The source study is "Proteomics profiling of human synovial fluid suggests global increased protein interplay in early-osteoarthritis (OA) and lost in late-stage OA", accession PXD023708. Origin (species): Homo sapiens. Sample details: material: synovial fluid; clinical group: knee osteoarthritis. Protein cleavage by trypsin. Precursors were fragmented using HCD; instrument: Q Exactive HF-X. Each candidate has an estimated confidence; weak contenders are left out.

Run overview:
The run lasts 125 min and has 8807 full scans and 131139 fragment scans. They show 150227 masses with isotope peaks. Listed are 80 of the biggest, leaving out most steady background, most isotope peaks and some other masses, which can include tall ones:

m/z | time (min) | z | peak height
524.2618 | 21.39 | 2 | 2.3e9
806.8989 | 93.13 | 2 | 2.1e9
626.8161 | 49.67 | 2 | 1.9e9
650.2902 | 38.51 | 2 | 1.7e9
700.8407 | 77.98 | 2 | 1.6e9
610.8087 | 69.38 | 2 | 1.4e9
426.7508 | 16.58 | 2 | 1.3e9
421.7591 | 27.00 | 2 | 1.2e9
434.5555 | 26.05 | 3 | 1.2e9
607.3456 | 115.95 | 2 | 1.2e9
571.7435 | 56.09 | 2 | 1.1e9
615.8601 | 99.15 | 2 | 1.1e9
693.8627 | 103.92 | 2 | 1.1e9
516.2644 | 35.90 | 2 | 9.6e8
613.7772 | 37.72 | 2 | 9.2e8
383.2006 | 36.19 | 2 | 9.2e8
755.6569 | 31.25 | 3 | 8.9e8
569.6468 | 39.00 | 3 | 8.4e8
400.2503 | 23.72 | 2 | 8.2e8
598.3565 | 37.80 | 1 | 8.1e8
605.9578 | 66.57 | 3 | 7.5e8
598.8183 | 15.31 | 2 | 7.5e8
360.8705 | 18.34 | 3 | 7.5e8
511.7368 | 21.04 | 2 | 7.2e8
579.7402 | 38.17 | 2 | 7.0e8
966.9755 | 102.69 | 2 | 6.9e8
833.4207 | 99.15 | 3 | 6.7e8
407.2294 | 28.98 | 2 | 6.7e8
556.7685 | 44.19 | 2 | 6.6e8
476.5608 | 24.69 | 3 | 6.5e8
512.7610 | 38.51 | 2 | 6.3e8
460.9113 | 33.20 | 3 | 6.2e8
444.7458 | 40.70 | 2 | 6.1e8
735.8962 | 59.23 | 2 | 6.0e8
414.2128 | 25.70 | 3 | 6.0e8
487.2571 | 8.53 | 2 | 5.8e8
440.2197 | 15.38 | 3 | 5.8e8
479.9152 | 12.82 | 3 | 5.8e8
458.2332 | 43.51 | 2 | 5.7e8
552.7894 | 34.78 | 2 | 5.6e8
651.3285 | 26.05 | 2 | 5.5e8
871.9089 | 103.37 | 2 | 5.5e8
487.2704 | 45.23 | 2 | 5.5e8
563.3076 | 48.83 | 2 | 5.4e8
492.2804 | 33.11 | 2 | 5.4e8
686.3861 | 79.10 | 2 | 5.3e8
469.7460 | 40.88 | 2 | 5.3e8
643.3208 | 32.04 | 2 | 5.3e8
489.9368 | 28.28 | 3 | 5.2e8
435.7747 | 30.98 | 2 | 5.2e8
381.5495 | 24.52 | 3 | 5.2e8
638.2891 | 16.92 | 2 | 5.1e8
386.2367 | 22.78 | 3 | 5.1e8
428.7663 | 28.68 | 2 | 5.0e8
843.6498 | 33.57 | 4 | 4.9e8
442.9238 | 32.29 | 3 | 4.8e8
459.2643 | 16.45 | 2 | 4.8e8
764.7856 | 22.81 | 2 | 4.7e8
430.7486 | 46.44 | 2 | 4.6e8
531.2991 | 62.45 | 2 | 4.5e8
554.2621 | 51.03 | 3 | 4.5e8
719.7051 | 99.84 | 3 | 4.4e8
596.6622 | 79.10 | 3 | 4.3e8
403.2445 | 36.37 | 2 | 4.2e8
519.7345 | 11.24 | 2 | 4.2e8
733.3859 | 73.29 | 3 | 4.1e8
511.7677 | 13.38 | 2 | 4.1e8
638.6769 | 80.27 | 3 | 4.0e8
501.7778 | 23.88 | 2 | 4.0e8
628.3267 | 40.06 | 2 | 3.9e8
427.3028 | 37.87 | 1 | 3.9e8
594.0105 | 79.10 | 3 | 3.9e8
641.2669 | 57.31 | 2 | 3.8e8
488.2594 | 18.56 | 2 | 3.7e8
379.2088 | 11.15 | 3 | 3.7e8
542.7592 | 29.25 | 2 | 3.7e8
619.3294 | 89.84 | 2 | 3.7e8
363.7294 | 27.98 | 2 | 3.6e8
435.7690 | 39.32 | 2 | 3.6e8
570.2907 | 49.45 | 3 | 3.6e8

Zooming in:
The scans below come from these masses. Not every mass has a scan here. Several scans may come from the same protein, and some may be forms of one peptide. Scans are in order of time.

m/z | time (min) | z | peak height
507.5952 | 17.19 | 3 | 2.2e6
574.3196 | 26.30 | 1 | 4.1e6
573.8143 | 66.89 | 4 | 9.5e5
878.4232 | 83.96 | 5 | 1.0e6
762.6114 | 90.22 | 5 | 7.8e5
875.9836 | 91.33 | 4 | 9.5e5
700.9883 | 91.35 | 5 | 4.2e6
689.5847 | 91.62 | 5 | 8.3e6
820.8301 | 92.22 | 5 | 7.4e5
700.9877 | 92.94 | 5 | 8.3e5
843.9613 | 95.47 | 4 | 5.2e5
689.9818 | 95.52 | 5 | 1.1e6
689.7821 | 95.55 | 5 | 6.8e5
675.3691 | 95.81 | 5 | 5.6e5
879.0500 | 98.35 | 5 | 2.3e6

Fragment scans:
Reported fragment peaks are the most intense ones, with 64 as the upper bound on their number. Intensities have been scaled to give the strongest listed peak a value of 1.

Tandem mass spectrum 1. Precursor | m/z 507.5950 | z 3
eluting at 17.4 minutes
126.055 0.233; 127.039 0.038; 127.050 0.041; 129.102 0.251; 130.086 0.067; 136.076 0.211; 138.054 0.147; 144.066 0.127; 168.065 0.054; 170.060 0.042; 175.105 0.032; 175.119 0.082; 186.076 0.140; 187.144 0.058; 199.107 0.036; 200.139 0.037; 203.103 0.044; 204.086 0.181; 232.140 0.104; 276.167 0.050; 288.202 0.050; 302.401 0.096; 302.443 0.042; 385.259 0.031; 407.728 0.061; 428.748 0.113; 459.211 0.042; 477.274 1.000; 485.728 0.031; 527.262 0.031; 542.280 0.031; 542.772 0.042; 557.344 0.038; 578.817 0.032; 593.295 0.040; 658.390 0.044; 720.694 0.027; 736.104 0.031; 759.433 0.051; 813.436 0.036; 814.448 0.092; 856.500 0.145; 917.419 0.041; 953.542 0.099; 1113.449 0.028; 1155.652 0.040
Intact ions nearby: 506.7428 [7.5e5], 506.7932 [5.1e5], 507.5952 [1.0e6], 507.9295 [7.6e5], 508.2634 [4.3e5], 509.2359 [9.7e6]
Shortlist: not identified

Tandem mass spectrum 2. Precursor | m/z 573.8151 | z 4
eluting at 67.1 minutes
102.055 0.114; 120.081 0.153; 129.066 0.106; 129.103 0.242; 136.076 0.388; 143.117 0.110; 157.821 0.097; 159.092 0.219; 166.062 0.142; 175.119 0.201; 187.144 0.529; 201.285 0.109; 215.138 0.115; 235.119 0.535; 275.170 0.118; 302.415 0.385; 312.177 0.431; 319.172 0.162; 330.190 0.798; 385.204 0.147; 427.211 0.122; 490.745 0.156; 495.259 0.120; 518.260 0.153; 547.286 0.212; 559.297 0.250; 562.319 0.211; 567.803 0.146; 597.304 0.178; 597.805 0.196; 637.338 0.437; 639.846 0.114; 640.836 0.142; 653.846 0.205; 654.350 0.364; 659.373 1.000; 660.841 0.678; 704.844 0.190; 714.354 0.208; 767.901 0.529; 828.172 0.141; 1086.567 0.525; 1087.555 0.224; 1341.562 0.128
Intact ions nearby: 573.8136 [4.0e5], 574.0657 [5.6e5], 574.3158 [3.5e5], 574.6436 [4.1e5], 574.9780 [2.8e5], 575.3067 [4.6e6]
Shortlist: {"TLPHPNLHGPEILDVPSTVQK": "90%"}
From: Fibronectin (FN1, P02751)
Marked peaks: {"102.06": "immonium E", "129.10": "y_1-H2O", "187.14": "a_2", "215.14": "b_2", "275.17": "y_2", "330.19": "y_6++", "385.20": "int(VPST)", "559.30": "int(PHPNL)", "562.32": "y_5", "597.30": "b_11++", "597.81": "b_11++ iso1", "653.85": "b_12++", "659.37": "y_6", "767.90": "b_14++"}

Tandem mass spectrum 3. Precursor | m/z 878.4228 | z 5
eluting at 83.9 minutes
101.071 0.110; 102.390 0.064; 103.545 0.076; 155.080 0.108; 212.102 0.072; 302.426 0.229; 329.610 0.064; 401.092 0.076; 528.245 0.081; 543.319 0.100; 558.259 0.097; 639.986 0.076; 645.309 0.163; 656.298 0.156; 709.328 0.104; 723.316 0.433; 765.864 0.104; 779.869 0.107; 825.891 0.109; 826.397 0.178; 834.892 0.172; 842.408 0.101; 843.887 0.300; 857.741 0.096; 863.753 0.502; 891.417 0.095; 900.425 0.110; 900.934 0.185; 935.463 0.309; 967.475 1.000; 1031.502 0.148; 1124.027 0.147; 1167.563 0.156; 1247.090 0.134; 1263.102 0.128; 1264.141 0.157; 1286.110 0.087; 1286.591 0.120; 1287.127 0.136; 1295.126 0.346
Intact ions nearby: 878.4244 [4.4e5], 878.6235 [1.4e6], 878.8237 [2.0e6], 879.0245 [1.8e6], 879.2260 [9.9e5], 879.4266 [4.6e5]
Shortlist: {"TPFVTHPGYDTGN[Deamidated]GIQLPGTSGQQPSVGQQM[Oxidation]IFEEHGFRR": "75%"}
From: Fibronectin (FN1, P02751), if the peptide is right
Marked peaks: {"101.07": "immonium Q", "155.08": "int(PG)", "558.26": "b_10++", "645.31": "y_16+++", "723.32": "b_14++", "779.87": "b_15++", "825.89": "y_13++", "826.40": "y_13++ iso1", "834.89": "b_16-H2O++", "843.89": "b_16++", "863.75": "y_23+++", "891.42": "b_17-H2O++", "900.43": "b_17++", "900.93": "b_17++ iso1", "935.46": "y_16-CH4SO++", "967.48": "y_16++", "1031.50": "y_17++", "1124.03": "y_19++", "1167.56": "y_20++", "1286.11": "y_23-H2O++", "1286.59": "y_23-NH3++", "1295.13": "y_23++"}

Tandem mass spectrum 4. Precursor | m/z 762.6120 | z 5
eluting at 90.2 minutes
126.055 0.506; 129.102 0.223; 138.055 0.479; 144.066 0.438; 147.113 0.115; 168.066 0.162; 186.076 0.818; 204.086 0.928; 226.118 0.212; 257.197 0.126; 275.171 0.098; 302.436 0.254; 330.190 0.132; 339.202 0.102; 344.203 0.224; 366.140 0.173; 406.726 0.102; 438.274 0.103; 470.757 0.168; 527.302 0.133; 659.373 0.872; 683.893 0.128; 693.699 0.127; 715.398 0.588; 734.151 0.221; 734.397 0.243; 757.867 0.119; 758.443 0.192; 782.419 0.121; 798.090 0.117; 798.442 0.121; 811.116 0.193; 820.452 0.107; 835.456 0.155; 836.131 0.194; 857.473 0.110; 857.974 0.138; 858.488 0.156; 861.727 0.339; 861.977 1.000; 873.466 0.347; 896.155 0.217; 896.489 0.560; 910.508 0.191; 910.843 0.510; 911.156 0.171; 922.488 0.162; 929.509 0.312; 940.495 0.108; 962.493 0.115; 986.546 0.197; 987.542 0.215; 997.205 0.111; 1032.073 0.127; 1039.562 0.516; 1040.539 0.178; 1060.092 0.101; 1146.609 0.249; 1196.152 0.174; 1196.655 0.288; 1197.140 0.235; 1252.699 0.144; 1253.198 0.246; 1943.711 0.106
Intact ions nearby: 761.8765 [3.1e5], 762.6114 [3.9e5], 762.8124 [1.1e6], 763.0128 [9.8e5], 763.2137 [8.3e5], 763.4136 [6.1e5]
Shortlist: {"KKTDELPQLVTLPHPNLHGPEILDVPSTVQK and O-linked sugar of composition HexNAc1Hex1 (+365.132 Da), position not fixed by the fragments": "90%"}
From: Fibronectin (FN1, P02751)
Marked peaks: {"129.10": "b_2++", "138.06": "ox HexNAc fragment", "144.07": "ox HexNAc fragment", "147.11": "y_1", "168.07": "ox HexNAc-2H2O", "186.08": "ox HexNAc-H2O", "204.09": "ox HexNAc", "226.12": "int(PQ)", "257.20": "b_2", "275.17": "y_2", "330.19": "y_6++", "339.20": "int(LPQ)", "366.14": "ox HexHexNAc", "406.73": "b_7++", "470.76": "b_8++", "527.30": "b_9++", "659.37": "y_6", "683.89": "b_12++", "715.40": "b_6", "758.44": "y_7", "782.42": "b_21+++", "835.46": "y_23+++", "861.73": "Y0++++", "861.98": "Y0++++ iso1", "873.47": "y_8", "896.16": "b_24+++", "896.49": "b_24+++ iso1", "910.51": "y_25+++", "910.84": "y_25+++ iso1", "922.49": "y_17++", "940.50": "b_8", "986.55": "y_9", "987.54": "y_9 iso1", "1039.56": "y_19++", "1060.09": "b_19++", "1146.61": "y_21++", "1196.15": "y_22++", "1196.66": "y_22++ iso1", "1252.70": "y_23++", "1253.20": "y_23++ iso1"}

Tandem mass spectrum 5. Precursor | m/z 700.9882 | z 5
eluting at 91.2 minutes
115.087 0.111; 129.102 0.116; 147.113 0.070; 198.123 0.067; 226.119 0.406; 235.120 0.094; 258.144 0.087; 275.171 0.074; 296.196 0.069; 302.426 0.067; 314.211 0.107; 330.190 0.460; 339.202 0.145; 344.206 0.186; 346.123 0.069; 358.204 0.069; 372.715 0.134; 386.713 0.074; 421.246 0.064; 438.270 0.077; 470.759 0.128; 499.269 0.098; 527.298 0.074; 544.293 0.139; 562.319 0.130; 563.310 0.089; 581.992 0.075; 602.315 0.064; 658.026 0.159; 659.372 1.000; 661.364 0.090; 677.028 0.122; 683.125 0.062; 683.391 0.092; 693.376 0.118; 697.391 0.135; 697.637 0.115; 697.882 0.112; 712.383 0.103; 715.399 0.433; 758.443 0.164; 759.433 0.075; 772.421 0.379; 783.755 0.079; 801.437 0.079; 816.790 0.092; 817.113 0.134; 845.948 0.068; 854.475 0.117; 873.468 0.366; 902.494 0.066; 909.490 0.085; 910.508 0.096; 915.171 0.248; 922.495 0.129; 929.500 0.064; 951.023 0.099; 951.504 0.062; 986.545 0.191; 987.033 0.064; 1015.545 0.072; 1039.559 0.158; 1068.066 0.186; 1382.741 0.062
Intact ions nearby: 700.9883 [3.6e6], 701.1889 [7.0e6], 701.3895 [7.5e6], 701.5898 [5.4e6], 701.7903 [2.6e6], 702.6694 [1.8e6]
Shortlist: {"KKTDELPQLVTLPH[Carbamidomethyl]PNLHGPEILDVPSTVQK": "50%", "KKTDELPQLVTLPHPNLH[Carbamidomethyl]GPEILDVPSTVQK": "20%"}
The peaks do not settle the modification site.
From: Fibronectin (FN1, P02751), if the peptide is right
Marked peaks, assuming the first: {"129.10": "b_2++", "147.11": "y_1", "198.12": "int(PQ-CO)", "226.12": "int(PQ)", "258.14": "y_2-NH3", "275.17": "y_2", "330.19": "y_6++", "339.20": "int(LPQ)", "346.12": "int(TDE)", "358.20": "b_6++", "438.27": "int(PQLV)", "470.76": "b_8++", "527.30": "b_9++", "562.32": "y_5", "602.32": "b_5", "659.37": "y_6", "661.36": "b_17+++", "697.39": "precursor-H2O^5", "712.38": "y_19+++", "715.40": "b_6", "758.44": "y_7", "783.76": "y_21+++", "801.44": "b_21+++", "816.79": "y_22+++", "854.48": "y_23+++", "873.47": "y_8", "915.17": "b_24+++", "922.50": "y_17++", "929.50": "y_25+++", "986.55": "y_9", "1068.07": "y_19++", "1382.74": "y_13"}

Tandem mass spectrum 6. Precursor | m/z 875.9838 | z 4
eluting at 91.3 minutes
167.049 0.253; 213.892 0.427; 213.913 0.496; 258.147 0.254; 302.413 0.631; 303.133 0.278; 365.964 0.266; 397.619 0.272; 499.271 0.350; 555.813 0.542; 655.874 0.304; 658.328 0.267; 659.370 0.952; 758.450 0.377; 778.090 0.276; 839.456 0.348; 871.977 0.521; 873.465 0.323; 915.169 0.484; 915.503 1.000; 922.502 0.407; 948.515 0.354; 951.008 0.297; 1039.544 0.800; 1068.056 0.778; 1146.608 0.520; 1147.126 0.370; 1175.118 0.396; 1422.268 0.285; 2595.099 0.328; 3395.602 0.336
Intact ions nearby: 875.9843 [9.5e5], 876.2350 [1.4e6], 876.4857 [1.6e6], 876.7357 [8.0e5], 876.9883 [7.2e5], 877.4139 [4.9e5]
Shortlist: {"K[Carbamidomethyl]KTDELPQLVTLPHPNLHGPEILDVPSTVQK": "15%", "KK[Carbamidomethyl]TDELPQLVTLPHPNLHGPEILDVPSTVQK": "15%"}
The peaks do not settle the modification site.
From: Fibronectin (FN1, P02751), if the peptide is right
Marked peaks, assuming the first: {"258.15": "b_6+++", "499.27": "b_8++", "555.81": "b_9++", "655.87": "b_11++", "659.37": "y_6", "758.45": "y_7", "873.47": "y_8", "915.17": "b_24+++", "915.50": "b_24+++ iso1", "922.50": "y_17++", "1039.54": "y_19++", "1146.61": "y_21++"}

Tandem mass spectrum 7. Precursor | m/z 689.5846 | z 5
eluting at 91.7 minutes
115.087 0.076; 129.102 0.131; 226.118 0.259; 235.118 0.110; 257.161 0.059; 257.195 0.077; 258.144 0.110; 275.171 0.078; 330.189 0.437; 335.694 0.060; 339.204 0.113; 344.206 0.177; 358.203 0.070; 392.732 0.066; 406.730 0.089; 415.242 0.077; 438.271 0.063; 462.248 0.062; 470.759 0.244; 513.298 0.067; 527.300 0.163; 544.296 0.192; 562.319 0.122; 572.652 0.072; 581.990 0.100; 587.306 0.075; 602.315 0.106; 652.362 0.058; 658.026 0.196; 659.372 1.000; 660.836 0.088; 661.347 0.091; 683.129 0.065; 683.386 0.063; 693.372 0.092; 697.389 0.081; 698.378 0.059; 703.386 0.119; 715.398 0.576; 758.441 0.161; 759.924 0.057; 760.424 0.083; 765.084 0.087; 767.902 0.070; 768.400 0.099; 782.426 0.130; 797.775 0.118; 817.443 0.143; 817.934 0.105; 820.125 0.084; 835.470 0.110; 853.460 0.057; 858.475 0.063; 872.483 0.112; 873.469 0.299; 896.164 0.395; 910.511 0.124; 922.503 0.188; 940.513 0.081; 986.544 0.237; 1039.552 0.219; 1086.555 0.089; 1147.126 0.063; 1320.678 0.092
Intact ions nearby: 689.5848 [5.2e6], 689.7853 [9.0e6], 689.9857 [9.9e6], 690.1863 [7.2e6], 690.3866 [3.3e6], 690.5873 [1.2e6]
Against scan 2, this peptide measures about 1151.66 Da heavier. Recurring here: scan 2's y_2, y_5, y_6 and y_6++.
Shortlist: {"KKTDELPQLVTLPHPNLHGPEILDVPSTVQK": "99%"}
From: Fibronectin (FN1, P02751)
Marked peaks: {"129.10": "b_2++", "226.12": "int(PQ)", "235.12": "int(PH)", "257.16": "y_2-H2O", "257.20": "b_2", "258.14": "y_2-NH3", "275.17": "y_2", "330.19": "y_6++", "339.20": "int(LPQ)", "358.20": "b_6++", "406.73": "b_7++", "438.27": "int(PQLV)", "462.25": "b_8-NH3++", "470.76": "b_8++", "527.30": "b_9++", "562.32": "y_5", "602.32": "b_5", "659.37": "y_6", "693.37": "y_19+++", "697.39": "b_6-H2O", "698.38": "b_6-NH3", "715.40": "b_6", "758.44": "y_7", "782.43": "b_21+++", "797.78": "y_22+++", "820.13": "b_22+++", "835.47": "y_23+++", "873.47": "y_8", "896.16": "b_24+++", "910.51": "y_25+++", "922.50": "y_17++", "940.51": "b_8", "986.54": "y_9", "1039.55": "y_19++"}

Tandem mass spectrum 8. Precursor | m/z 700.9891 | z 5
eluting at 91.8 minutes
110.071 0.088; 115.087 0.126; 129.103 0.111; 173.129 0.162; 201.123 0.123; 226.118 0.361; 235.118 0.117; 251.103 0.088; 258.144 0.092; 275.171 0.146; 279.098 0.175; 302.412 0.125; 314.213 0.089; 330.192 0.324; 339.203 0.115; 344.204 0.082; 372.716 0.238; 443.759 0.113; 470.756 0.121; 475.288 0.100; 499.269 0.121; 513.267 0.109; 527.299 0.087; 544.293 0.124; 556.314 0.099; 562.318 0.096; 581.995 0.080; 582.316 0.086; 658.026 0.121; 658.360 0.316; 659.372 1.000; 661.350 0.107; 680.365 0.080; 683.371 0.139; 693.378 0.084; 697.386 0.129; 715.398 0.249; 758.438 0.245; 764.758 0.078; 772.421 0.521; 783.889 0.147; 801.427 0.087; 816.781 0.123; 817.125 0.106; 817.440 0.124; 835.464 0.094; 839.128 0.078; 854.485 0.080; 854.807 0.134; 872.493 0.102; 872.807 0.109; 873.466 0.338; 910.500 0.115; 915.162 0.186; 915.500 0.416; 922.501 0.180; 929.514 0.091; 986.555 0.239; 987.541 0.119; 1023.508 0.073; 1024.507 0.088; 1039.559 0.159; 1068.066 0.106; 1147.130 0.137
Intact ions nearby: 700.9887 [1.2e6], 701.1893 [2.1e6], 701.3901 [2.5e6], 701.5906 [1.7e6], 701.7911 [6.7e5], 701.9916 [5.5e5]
Shortlist: unassigned

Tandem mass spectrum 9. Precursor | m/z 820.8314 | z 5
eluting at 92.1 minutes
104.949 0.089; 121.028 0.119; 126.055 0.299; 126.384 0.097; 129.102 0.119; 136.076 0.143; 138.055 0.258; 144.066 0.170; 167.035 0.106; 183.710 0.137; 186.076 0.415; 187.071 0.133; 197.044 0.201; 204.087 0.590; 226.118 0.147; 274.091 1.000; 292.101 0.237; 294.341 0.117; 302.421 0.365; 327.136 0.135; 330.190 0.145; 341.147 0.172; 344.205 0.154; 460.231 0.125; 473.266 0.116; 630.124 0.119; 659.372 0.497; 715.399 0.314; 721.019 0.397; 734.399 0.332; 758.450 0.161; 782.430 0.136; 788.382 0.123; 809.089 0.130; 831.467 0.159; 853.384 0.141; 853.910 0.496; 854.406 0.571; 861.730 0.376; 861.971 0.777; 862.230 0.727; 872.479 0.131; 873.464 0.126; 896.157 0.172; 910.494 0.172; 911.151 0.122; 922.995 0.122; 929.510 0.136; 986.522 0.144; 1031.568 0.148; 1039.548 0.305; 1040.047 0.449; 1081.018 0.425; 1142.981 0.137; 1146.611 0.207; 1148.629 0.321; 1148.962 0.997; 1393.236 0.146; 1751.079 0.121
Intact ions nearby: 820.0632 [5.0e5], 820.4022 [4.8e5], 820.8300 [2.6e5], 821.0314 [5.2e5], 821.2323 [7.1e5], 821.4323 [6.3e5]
Shortlist: not identified

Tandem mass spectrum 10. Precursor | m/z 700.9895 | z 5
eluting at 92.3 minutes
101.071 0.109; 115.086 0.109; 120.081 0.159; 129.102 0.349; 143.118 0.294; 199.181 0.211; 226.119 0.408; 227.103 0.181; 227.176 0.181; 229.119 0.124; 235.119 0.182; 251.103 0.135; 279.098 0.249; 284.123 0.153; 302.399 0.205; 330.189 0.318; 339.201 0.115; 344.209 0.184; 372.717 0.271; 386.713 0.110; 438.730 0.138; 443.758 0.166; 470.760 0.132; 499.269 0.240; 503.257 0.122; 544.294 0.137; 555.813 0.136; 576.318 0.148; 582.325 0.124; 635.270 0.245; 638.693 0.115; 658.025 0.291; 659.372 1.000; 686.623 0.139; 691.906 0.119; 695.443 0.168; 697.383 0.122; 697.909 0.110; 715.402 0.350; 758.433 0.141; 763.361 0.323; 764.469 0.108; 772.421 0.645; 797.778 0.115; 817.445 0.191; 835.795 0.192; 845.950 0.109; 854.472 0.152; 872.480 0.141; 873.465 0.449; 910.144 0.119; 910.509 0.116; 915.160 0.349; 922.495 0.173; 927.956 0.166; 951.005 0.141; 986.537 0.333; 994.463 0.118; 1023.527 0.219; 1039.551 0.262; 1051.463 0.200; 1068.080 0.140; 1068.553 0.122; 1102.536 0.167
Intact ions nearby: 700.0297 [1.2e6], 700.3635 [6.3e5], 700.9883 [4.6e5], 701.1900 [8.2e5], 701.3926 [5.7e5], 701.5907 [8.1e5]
Shortlist: {"KK[Carbamidomethyl]TDELPQLVTLPHPNLHGPEILDVPSTVQK": "30%"}
From: Fibronectin (FN1, P02751), if the peptide is right
Marked peaks: {"101.07": "immonium Q", "129.10": "y_1-H2O", "284.12": "int(GPE)", "330.19": "y_6++", "339.20": "int(LPQ)", "386.71": "b_6++", "499.27": "b_8++", "555.81": "b_9++", "659.37": "y_6", "697.38": "precursor-H2O^5", "758.43": "y_7", "772.42": "b_6", "797.78": "y_22+++", "873.47": "y_8", "910.51": "y_25+++", "915.16": "b_24+++", "922.50": "y_17++", "986.54": "y_9", "1039.55": "y_19++"}

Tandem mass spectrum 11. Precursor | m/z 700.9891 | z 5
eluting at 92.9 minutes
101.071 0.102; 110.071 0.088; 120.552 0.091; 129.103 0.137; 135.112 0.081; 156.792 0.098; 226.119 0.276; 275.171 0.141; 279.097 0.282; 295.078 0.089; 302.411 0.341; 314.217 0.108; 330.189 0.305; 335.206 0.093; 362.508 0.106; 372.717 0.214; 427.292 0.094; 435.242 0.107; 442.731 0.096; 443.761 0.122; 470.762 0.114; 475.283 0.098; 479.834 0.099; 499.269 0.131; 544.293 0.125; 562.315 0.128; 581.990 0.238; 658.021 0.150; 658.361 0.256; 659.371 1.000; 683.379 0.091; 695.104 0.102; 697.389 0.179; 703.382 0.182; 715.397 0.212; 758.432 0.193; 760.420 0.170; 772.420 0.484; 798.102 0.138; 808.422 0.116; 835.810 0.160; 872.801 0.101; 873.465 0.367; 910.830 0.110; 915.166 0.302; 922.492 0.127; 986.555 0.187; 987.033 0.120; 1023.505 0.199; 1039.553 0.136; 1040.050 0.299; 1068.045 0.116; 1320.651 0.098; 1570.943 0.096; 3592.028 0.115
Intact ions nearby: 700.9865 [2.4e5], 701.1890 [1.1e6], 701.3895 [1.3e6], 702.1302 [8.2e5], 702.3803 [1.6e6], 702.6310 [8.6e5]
Shortlist: {"KK[Carbamidomethyl]TDELPQLVTLPHPNLHGPEILDVPSTVQK": "30%"}
From: Fibronectin (FN1, P02751), if the peptide is right
Marked peaks: {"101.07": "immonium Q", "110.07": "immonium H", "129.10": "y_1-H2O", "226.12": "int(PQ)", "275.17": "y_2", "314.22": "b_2", "330.19": "y_6++", "427.29": "int(LVTL)", "435.24": "b_7++", "475.28": "y_4", "499.27": "b_8++", "562.32": "y_5", "659.37": "y_6", "683.38": "y_13-NH3++", "697.39": "precursor-H2O^5", "758.43": "y_7", "760.42": "y_14++", "772.42": "b_6", "873.47": "y_8", "915.17": "b_24+++", "922.49": "y_17++", "986.56": "y_9", "1039.55": "y_19++", "1040.05": "y_19++ iso1"}

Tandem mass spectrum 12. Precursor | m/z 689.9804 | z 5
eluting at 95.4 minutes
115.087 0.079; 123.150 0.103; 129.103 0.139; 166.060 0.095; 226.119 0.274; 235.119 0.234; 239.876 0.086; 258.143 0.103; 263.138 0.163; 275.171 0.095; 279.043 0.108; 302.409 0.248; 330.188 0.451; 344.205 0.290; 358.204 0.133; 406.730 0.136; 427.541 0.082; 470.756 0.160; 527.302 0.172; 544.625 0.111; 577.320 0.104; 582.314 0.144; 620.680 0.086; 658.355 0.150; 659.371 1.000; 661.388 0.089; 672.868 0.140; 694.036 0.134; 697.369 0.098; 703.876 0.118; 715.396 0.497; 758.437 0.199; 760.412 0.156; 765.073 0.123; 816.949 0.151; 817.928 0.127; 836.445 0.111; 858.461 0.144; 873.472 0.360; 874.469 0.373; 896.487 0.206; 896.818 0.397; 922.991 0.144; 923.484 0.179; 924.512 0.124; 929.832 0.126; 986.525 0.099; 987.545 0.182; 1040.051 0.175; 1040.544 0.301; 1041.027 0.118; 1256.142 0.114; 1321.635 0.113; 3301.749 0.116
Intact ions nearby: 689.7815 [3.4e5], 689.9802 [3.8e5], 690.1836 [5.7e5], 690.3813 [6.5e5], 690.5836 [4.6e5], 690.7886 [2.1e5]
Shortlist: {"KKTDELPQLVTLPHPN[Deamidated]LHGPEILDVPSTVQK isolated at M+1": "90%"}
From: Fibronectin (FN1, P02751)
Marked peaks: {"129.10": "b_2++", "226.12": "int(PQ)", "235.12": "int(PH)", "258.14": "y_2-NH3", "275.17": "y_2", "330.19": "y_6++", "358.20": "b_6++", "406.73": "b_7++", "470.76": "b_8++", "527.30": "b_9++", "659.37": "y_6", "715.40": "b_6", "758.44": "y_7", "760.41": "y_14++", "765.07": "y_21+++", "816.95": "y_15++", "873.47": "y_8", "874.47": "y_16++", "896.49": "b_24+++", "896.82": "b_24+++ iso1", "922.99": "y_17++", "923.48": "b_8-NH3", "1040.05": "y_19++", "1040.54": "y_19++ iso1"}

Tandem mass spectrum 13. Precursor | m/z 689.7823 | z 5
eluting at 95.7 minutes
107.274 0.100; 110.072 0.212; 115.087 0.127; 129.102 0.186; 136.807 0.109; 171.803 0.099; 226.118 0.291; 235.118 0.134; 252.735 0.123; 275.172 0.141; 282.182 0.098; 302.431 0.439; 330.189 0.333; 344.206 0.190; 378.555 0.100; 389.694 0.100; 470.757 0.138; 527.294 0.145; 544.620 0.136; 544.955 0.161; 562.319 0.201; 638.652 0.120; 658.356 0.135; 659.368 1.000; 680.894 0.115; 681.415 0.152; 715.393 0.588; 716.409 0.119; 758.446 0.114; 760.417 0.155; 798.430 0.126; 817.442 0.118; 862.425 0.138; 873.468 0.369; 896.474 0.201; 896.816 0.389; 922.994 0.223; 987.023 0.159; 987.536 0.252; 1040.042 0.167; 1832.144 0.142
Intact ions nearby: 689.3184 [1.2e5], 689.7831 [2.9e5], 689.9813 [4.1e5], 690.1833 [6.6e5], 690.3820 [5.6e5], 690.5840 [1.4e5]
Shortlist: {"KKTDELPQLVTLPHPN[Deamidated]LHGPEILDVPSTVQK": "35%"}
From: Fibronectin (FN1, P02751), if the peptide is right
Marked peaks: {"110.07": "immonium H", "129.10": "b_2++", "226.12": "int(PQ)", "235.12": "int(PH)", "275.17": "y_2", "330.19": "y_6++", "470.76": "b_8++", "527.29": "b_9++", "562.32": "y_5", "659.37": "y_6", "715.39": "b_6", "758.45": "y_7", "760.42": "y_14++", "873.47": "y_8", "896.47": "b_24+++", "896.82": "b_24+++ iso1", "922.99": "y_17++", "1040.04": "y_19++"}

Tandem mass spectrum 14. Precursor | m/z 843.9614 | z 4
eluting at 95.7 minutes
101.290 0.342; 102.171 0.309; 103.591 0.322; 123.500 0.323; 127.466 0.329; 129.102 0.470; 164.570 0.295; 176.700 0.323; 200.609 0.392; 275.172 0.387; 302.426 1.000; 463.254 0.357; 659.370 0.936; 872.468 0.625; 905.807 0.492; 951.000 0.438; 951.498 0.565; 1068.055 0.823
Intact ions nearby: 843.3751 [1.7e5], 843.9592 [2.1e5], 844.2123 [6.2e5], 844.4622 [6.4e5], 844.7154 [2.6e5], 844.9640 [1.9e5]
Shortlist: none found

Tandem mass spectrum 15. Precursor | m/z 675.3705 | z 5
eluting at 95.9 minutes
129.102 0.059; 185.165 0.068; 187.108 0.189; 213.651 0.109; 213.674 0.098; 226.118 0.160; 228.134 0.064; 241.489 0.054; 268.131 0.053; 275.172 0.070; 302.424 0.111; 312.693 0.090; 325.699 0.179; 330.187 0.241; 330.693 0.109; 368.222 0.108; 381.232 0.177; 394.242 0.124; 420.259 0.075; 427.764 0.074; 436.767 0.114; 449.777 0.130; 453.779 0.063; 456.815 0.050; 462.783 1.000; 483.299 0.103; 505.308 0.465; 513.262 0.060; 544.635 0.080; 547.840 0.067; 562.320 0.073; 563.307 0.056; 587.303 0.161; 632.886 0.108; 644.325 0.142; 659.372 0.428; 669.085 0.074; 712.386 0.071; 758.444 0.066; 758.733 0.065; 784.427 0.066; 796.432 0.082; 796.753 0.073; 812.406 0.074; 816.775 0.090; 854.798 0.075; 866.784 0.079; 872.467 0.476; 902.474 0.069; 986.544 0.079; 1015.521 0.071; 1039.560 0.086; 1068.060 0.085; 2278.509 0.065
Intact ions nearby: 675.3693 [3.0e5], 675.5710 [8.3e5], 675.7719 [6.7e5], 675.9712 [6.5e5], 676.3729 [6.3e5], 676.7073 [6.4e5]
Shortlist: {"KTDELPQLVTLPHPNLH[Carbamidomethyl]GPEILDVPSTVQK": "20%", "KTDELPQLVTLPH[Carbamidomethyl]PNLHGPEILDVPSTVQK": "10%"}
The peaks do not settle the modification site.
From: Fibronectin (FN1, P02751), if the peptide is right
Marked peaks, assuming the first: {"129.10": "y_1-H2O", "275.17": "y_2", "330.19": "y_6++", "513.26": "int(PSTVQ)", "562.32": "y_5", "563.31": "b_10++", "587.30": "b_5", "659.37": "y_6", "712.39": "y_19+++", "758.44": "y_7", "758.73": "b_20+++", "796.43": "b_21+++", "812.41": "b_7", "816.78": "y_22+++", "872.47": "b_23+++", "902.47": "y_16++", "986.54": "y_9", "1068.06": "y_19++"}

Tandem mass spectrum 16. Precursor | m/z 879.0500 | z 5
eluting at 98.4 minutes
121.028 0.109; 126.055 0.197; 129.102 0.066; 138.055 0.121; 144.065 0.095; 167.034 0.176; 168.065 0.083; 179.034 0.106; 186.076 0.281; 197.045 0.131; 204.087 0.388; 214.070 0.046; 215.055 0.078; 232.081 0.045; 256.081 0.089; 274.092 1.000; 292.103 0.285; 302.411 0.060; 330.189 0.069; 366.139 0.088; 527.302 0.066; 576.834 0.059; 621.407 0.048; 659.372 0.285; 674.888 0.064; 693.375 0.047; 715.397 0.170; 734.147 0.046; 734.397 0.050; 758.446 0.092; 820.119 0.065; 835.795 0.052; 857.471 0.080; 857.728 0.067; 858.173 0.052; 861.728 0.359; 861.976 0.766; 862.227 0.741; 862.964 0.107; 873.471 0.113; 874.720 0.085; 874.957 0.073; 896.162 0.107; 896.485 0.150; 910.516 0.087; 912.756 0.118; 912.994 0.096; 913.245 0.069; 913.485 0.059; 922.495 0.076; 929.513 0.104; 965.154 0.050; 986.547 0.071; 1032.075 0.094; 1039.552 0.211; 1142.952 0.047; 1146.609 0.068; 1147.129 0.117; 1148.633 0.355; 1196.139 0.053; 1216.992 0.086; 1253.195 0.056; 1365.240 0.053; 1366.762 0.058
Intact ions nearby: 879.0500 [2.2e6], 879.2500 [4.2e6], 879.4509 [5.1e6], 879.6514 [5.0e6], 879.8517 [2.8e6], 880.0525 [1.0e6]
Shortlist: no confident match

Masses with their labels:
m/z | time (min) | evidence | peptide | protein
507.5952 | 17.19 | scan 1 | not assigned | -
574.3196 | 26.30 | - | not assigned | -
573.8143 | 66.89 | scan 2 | TLPHPNLHGPEILDVPSTVQK | FN1
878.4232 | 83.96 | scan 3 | TPFVTHPGYDTGN[Deamidated]GIQLPGTSGQQPSVGQQM[Oxidation]IFEEHGFRR (uncertain) | FN1, if the peptide is right
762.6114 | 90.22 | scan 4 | KKTDELPQLVTLPHPNLHGPEILDVPSTVQK with O-linked sugar of composition HexNAc1Hex1 (+365.132 Da); the site is not settled | FN1
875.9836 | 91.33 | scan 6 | K[Carbamidomethyl]KTDELPQLVTLPHPNLHGPEILDVPSTVQK (only a guess) | FN1, if the peptide is right
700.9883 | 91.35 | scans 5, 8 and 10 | KKTDELPQLVTLPH[Carbamidomethyl]PNLHGPEILDVPSTVQK (only a guess) | FN1, if the peptide is right
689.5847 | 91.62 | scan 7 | KKTDELPQLVTLPHPNLHGPEILDVPSTVQK | FN1
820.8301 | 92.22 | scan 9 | not assigned | -
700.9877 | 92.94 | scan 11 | KK[Carbamidomethyl]TDELPQLVTLPHPNLHGPEILDVPSTVQK (only a guess) | FN1, if the peptide is right
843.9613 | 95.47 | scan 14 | not assigned | -
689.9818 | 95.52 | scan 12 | KKTDELPQLVTLPHPN[Deamidated]LHGPEILDVPSTVQK isolated at M+1 | FN1
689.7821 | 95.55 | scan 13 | KKTDELPQLVTLPHPN[Deamidated]LHGPEILDVPSTVQK (only a guess) | FN1, if the peptide is right
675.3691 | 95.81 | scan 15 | KTDELPQLVTLPHPNLH[Carbamidomethyl]GPEILDVPSTVQK (only a guess) | FN1, if the peptide is right
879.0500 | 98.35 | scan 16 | not assigned | -

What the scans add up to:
- Scans 2, 4, 7 and 12: 2 peptides of Fibronectin (FN1, P02751). These scans cover residues 2080-2110 of its 2477 residues. Scans 3, 5, 6, 10, 11, 13 and 15 may belong here too.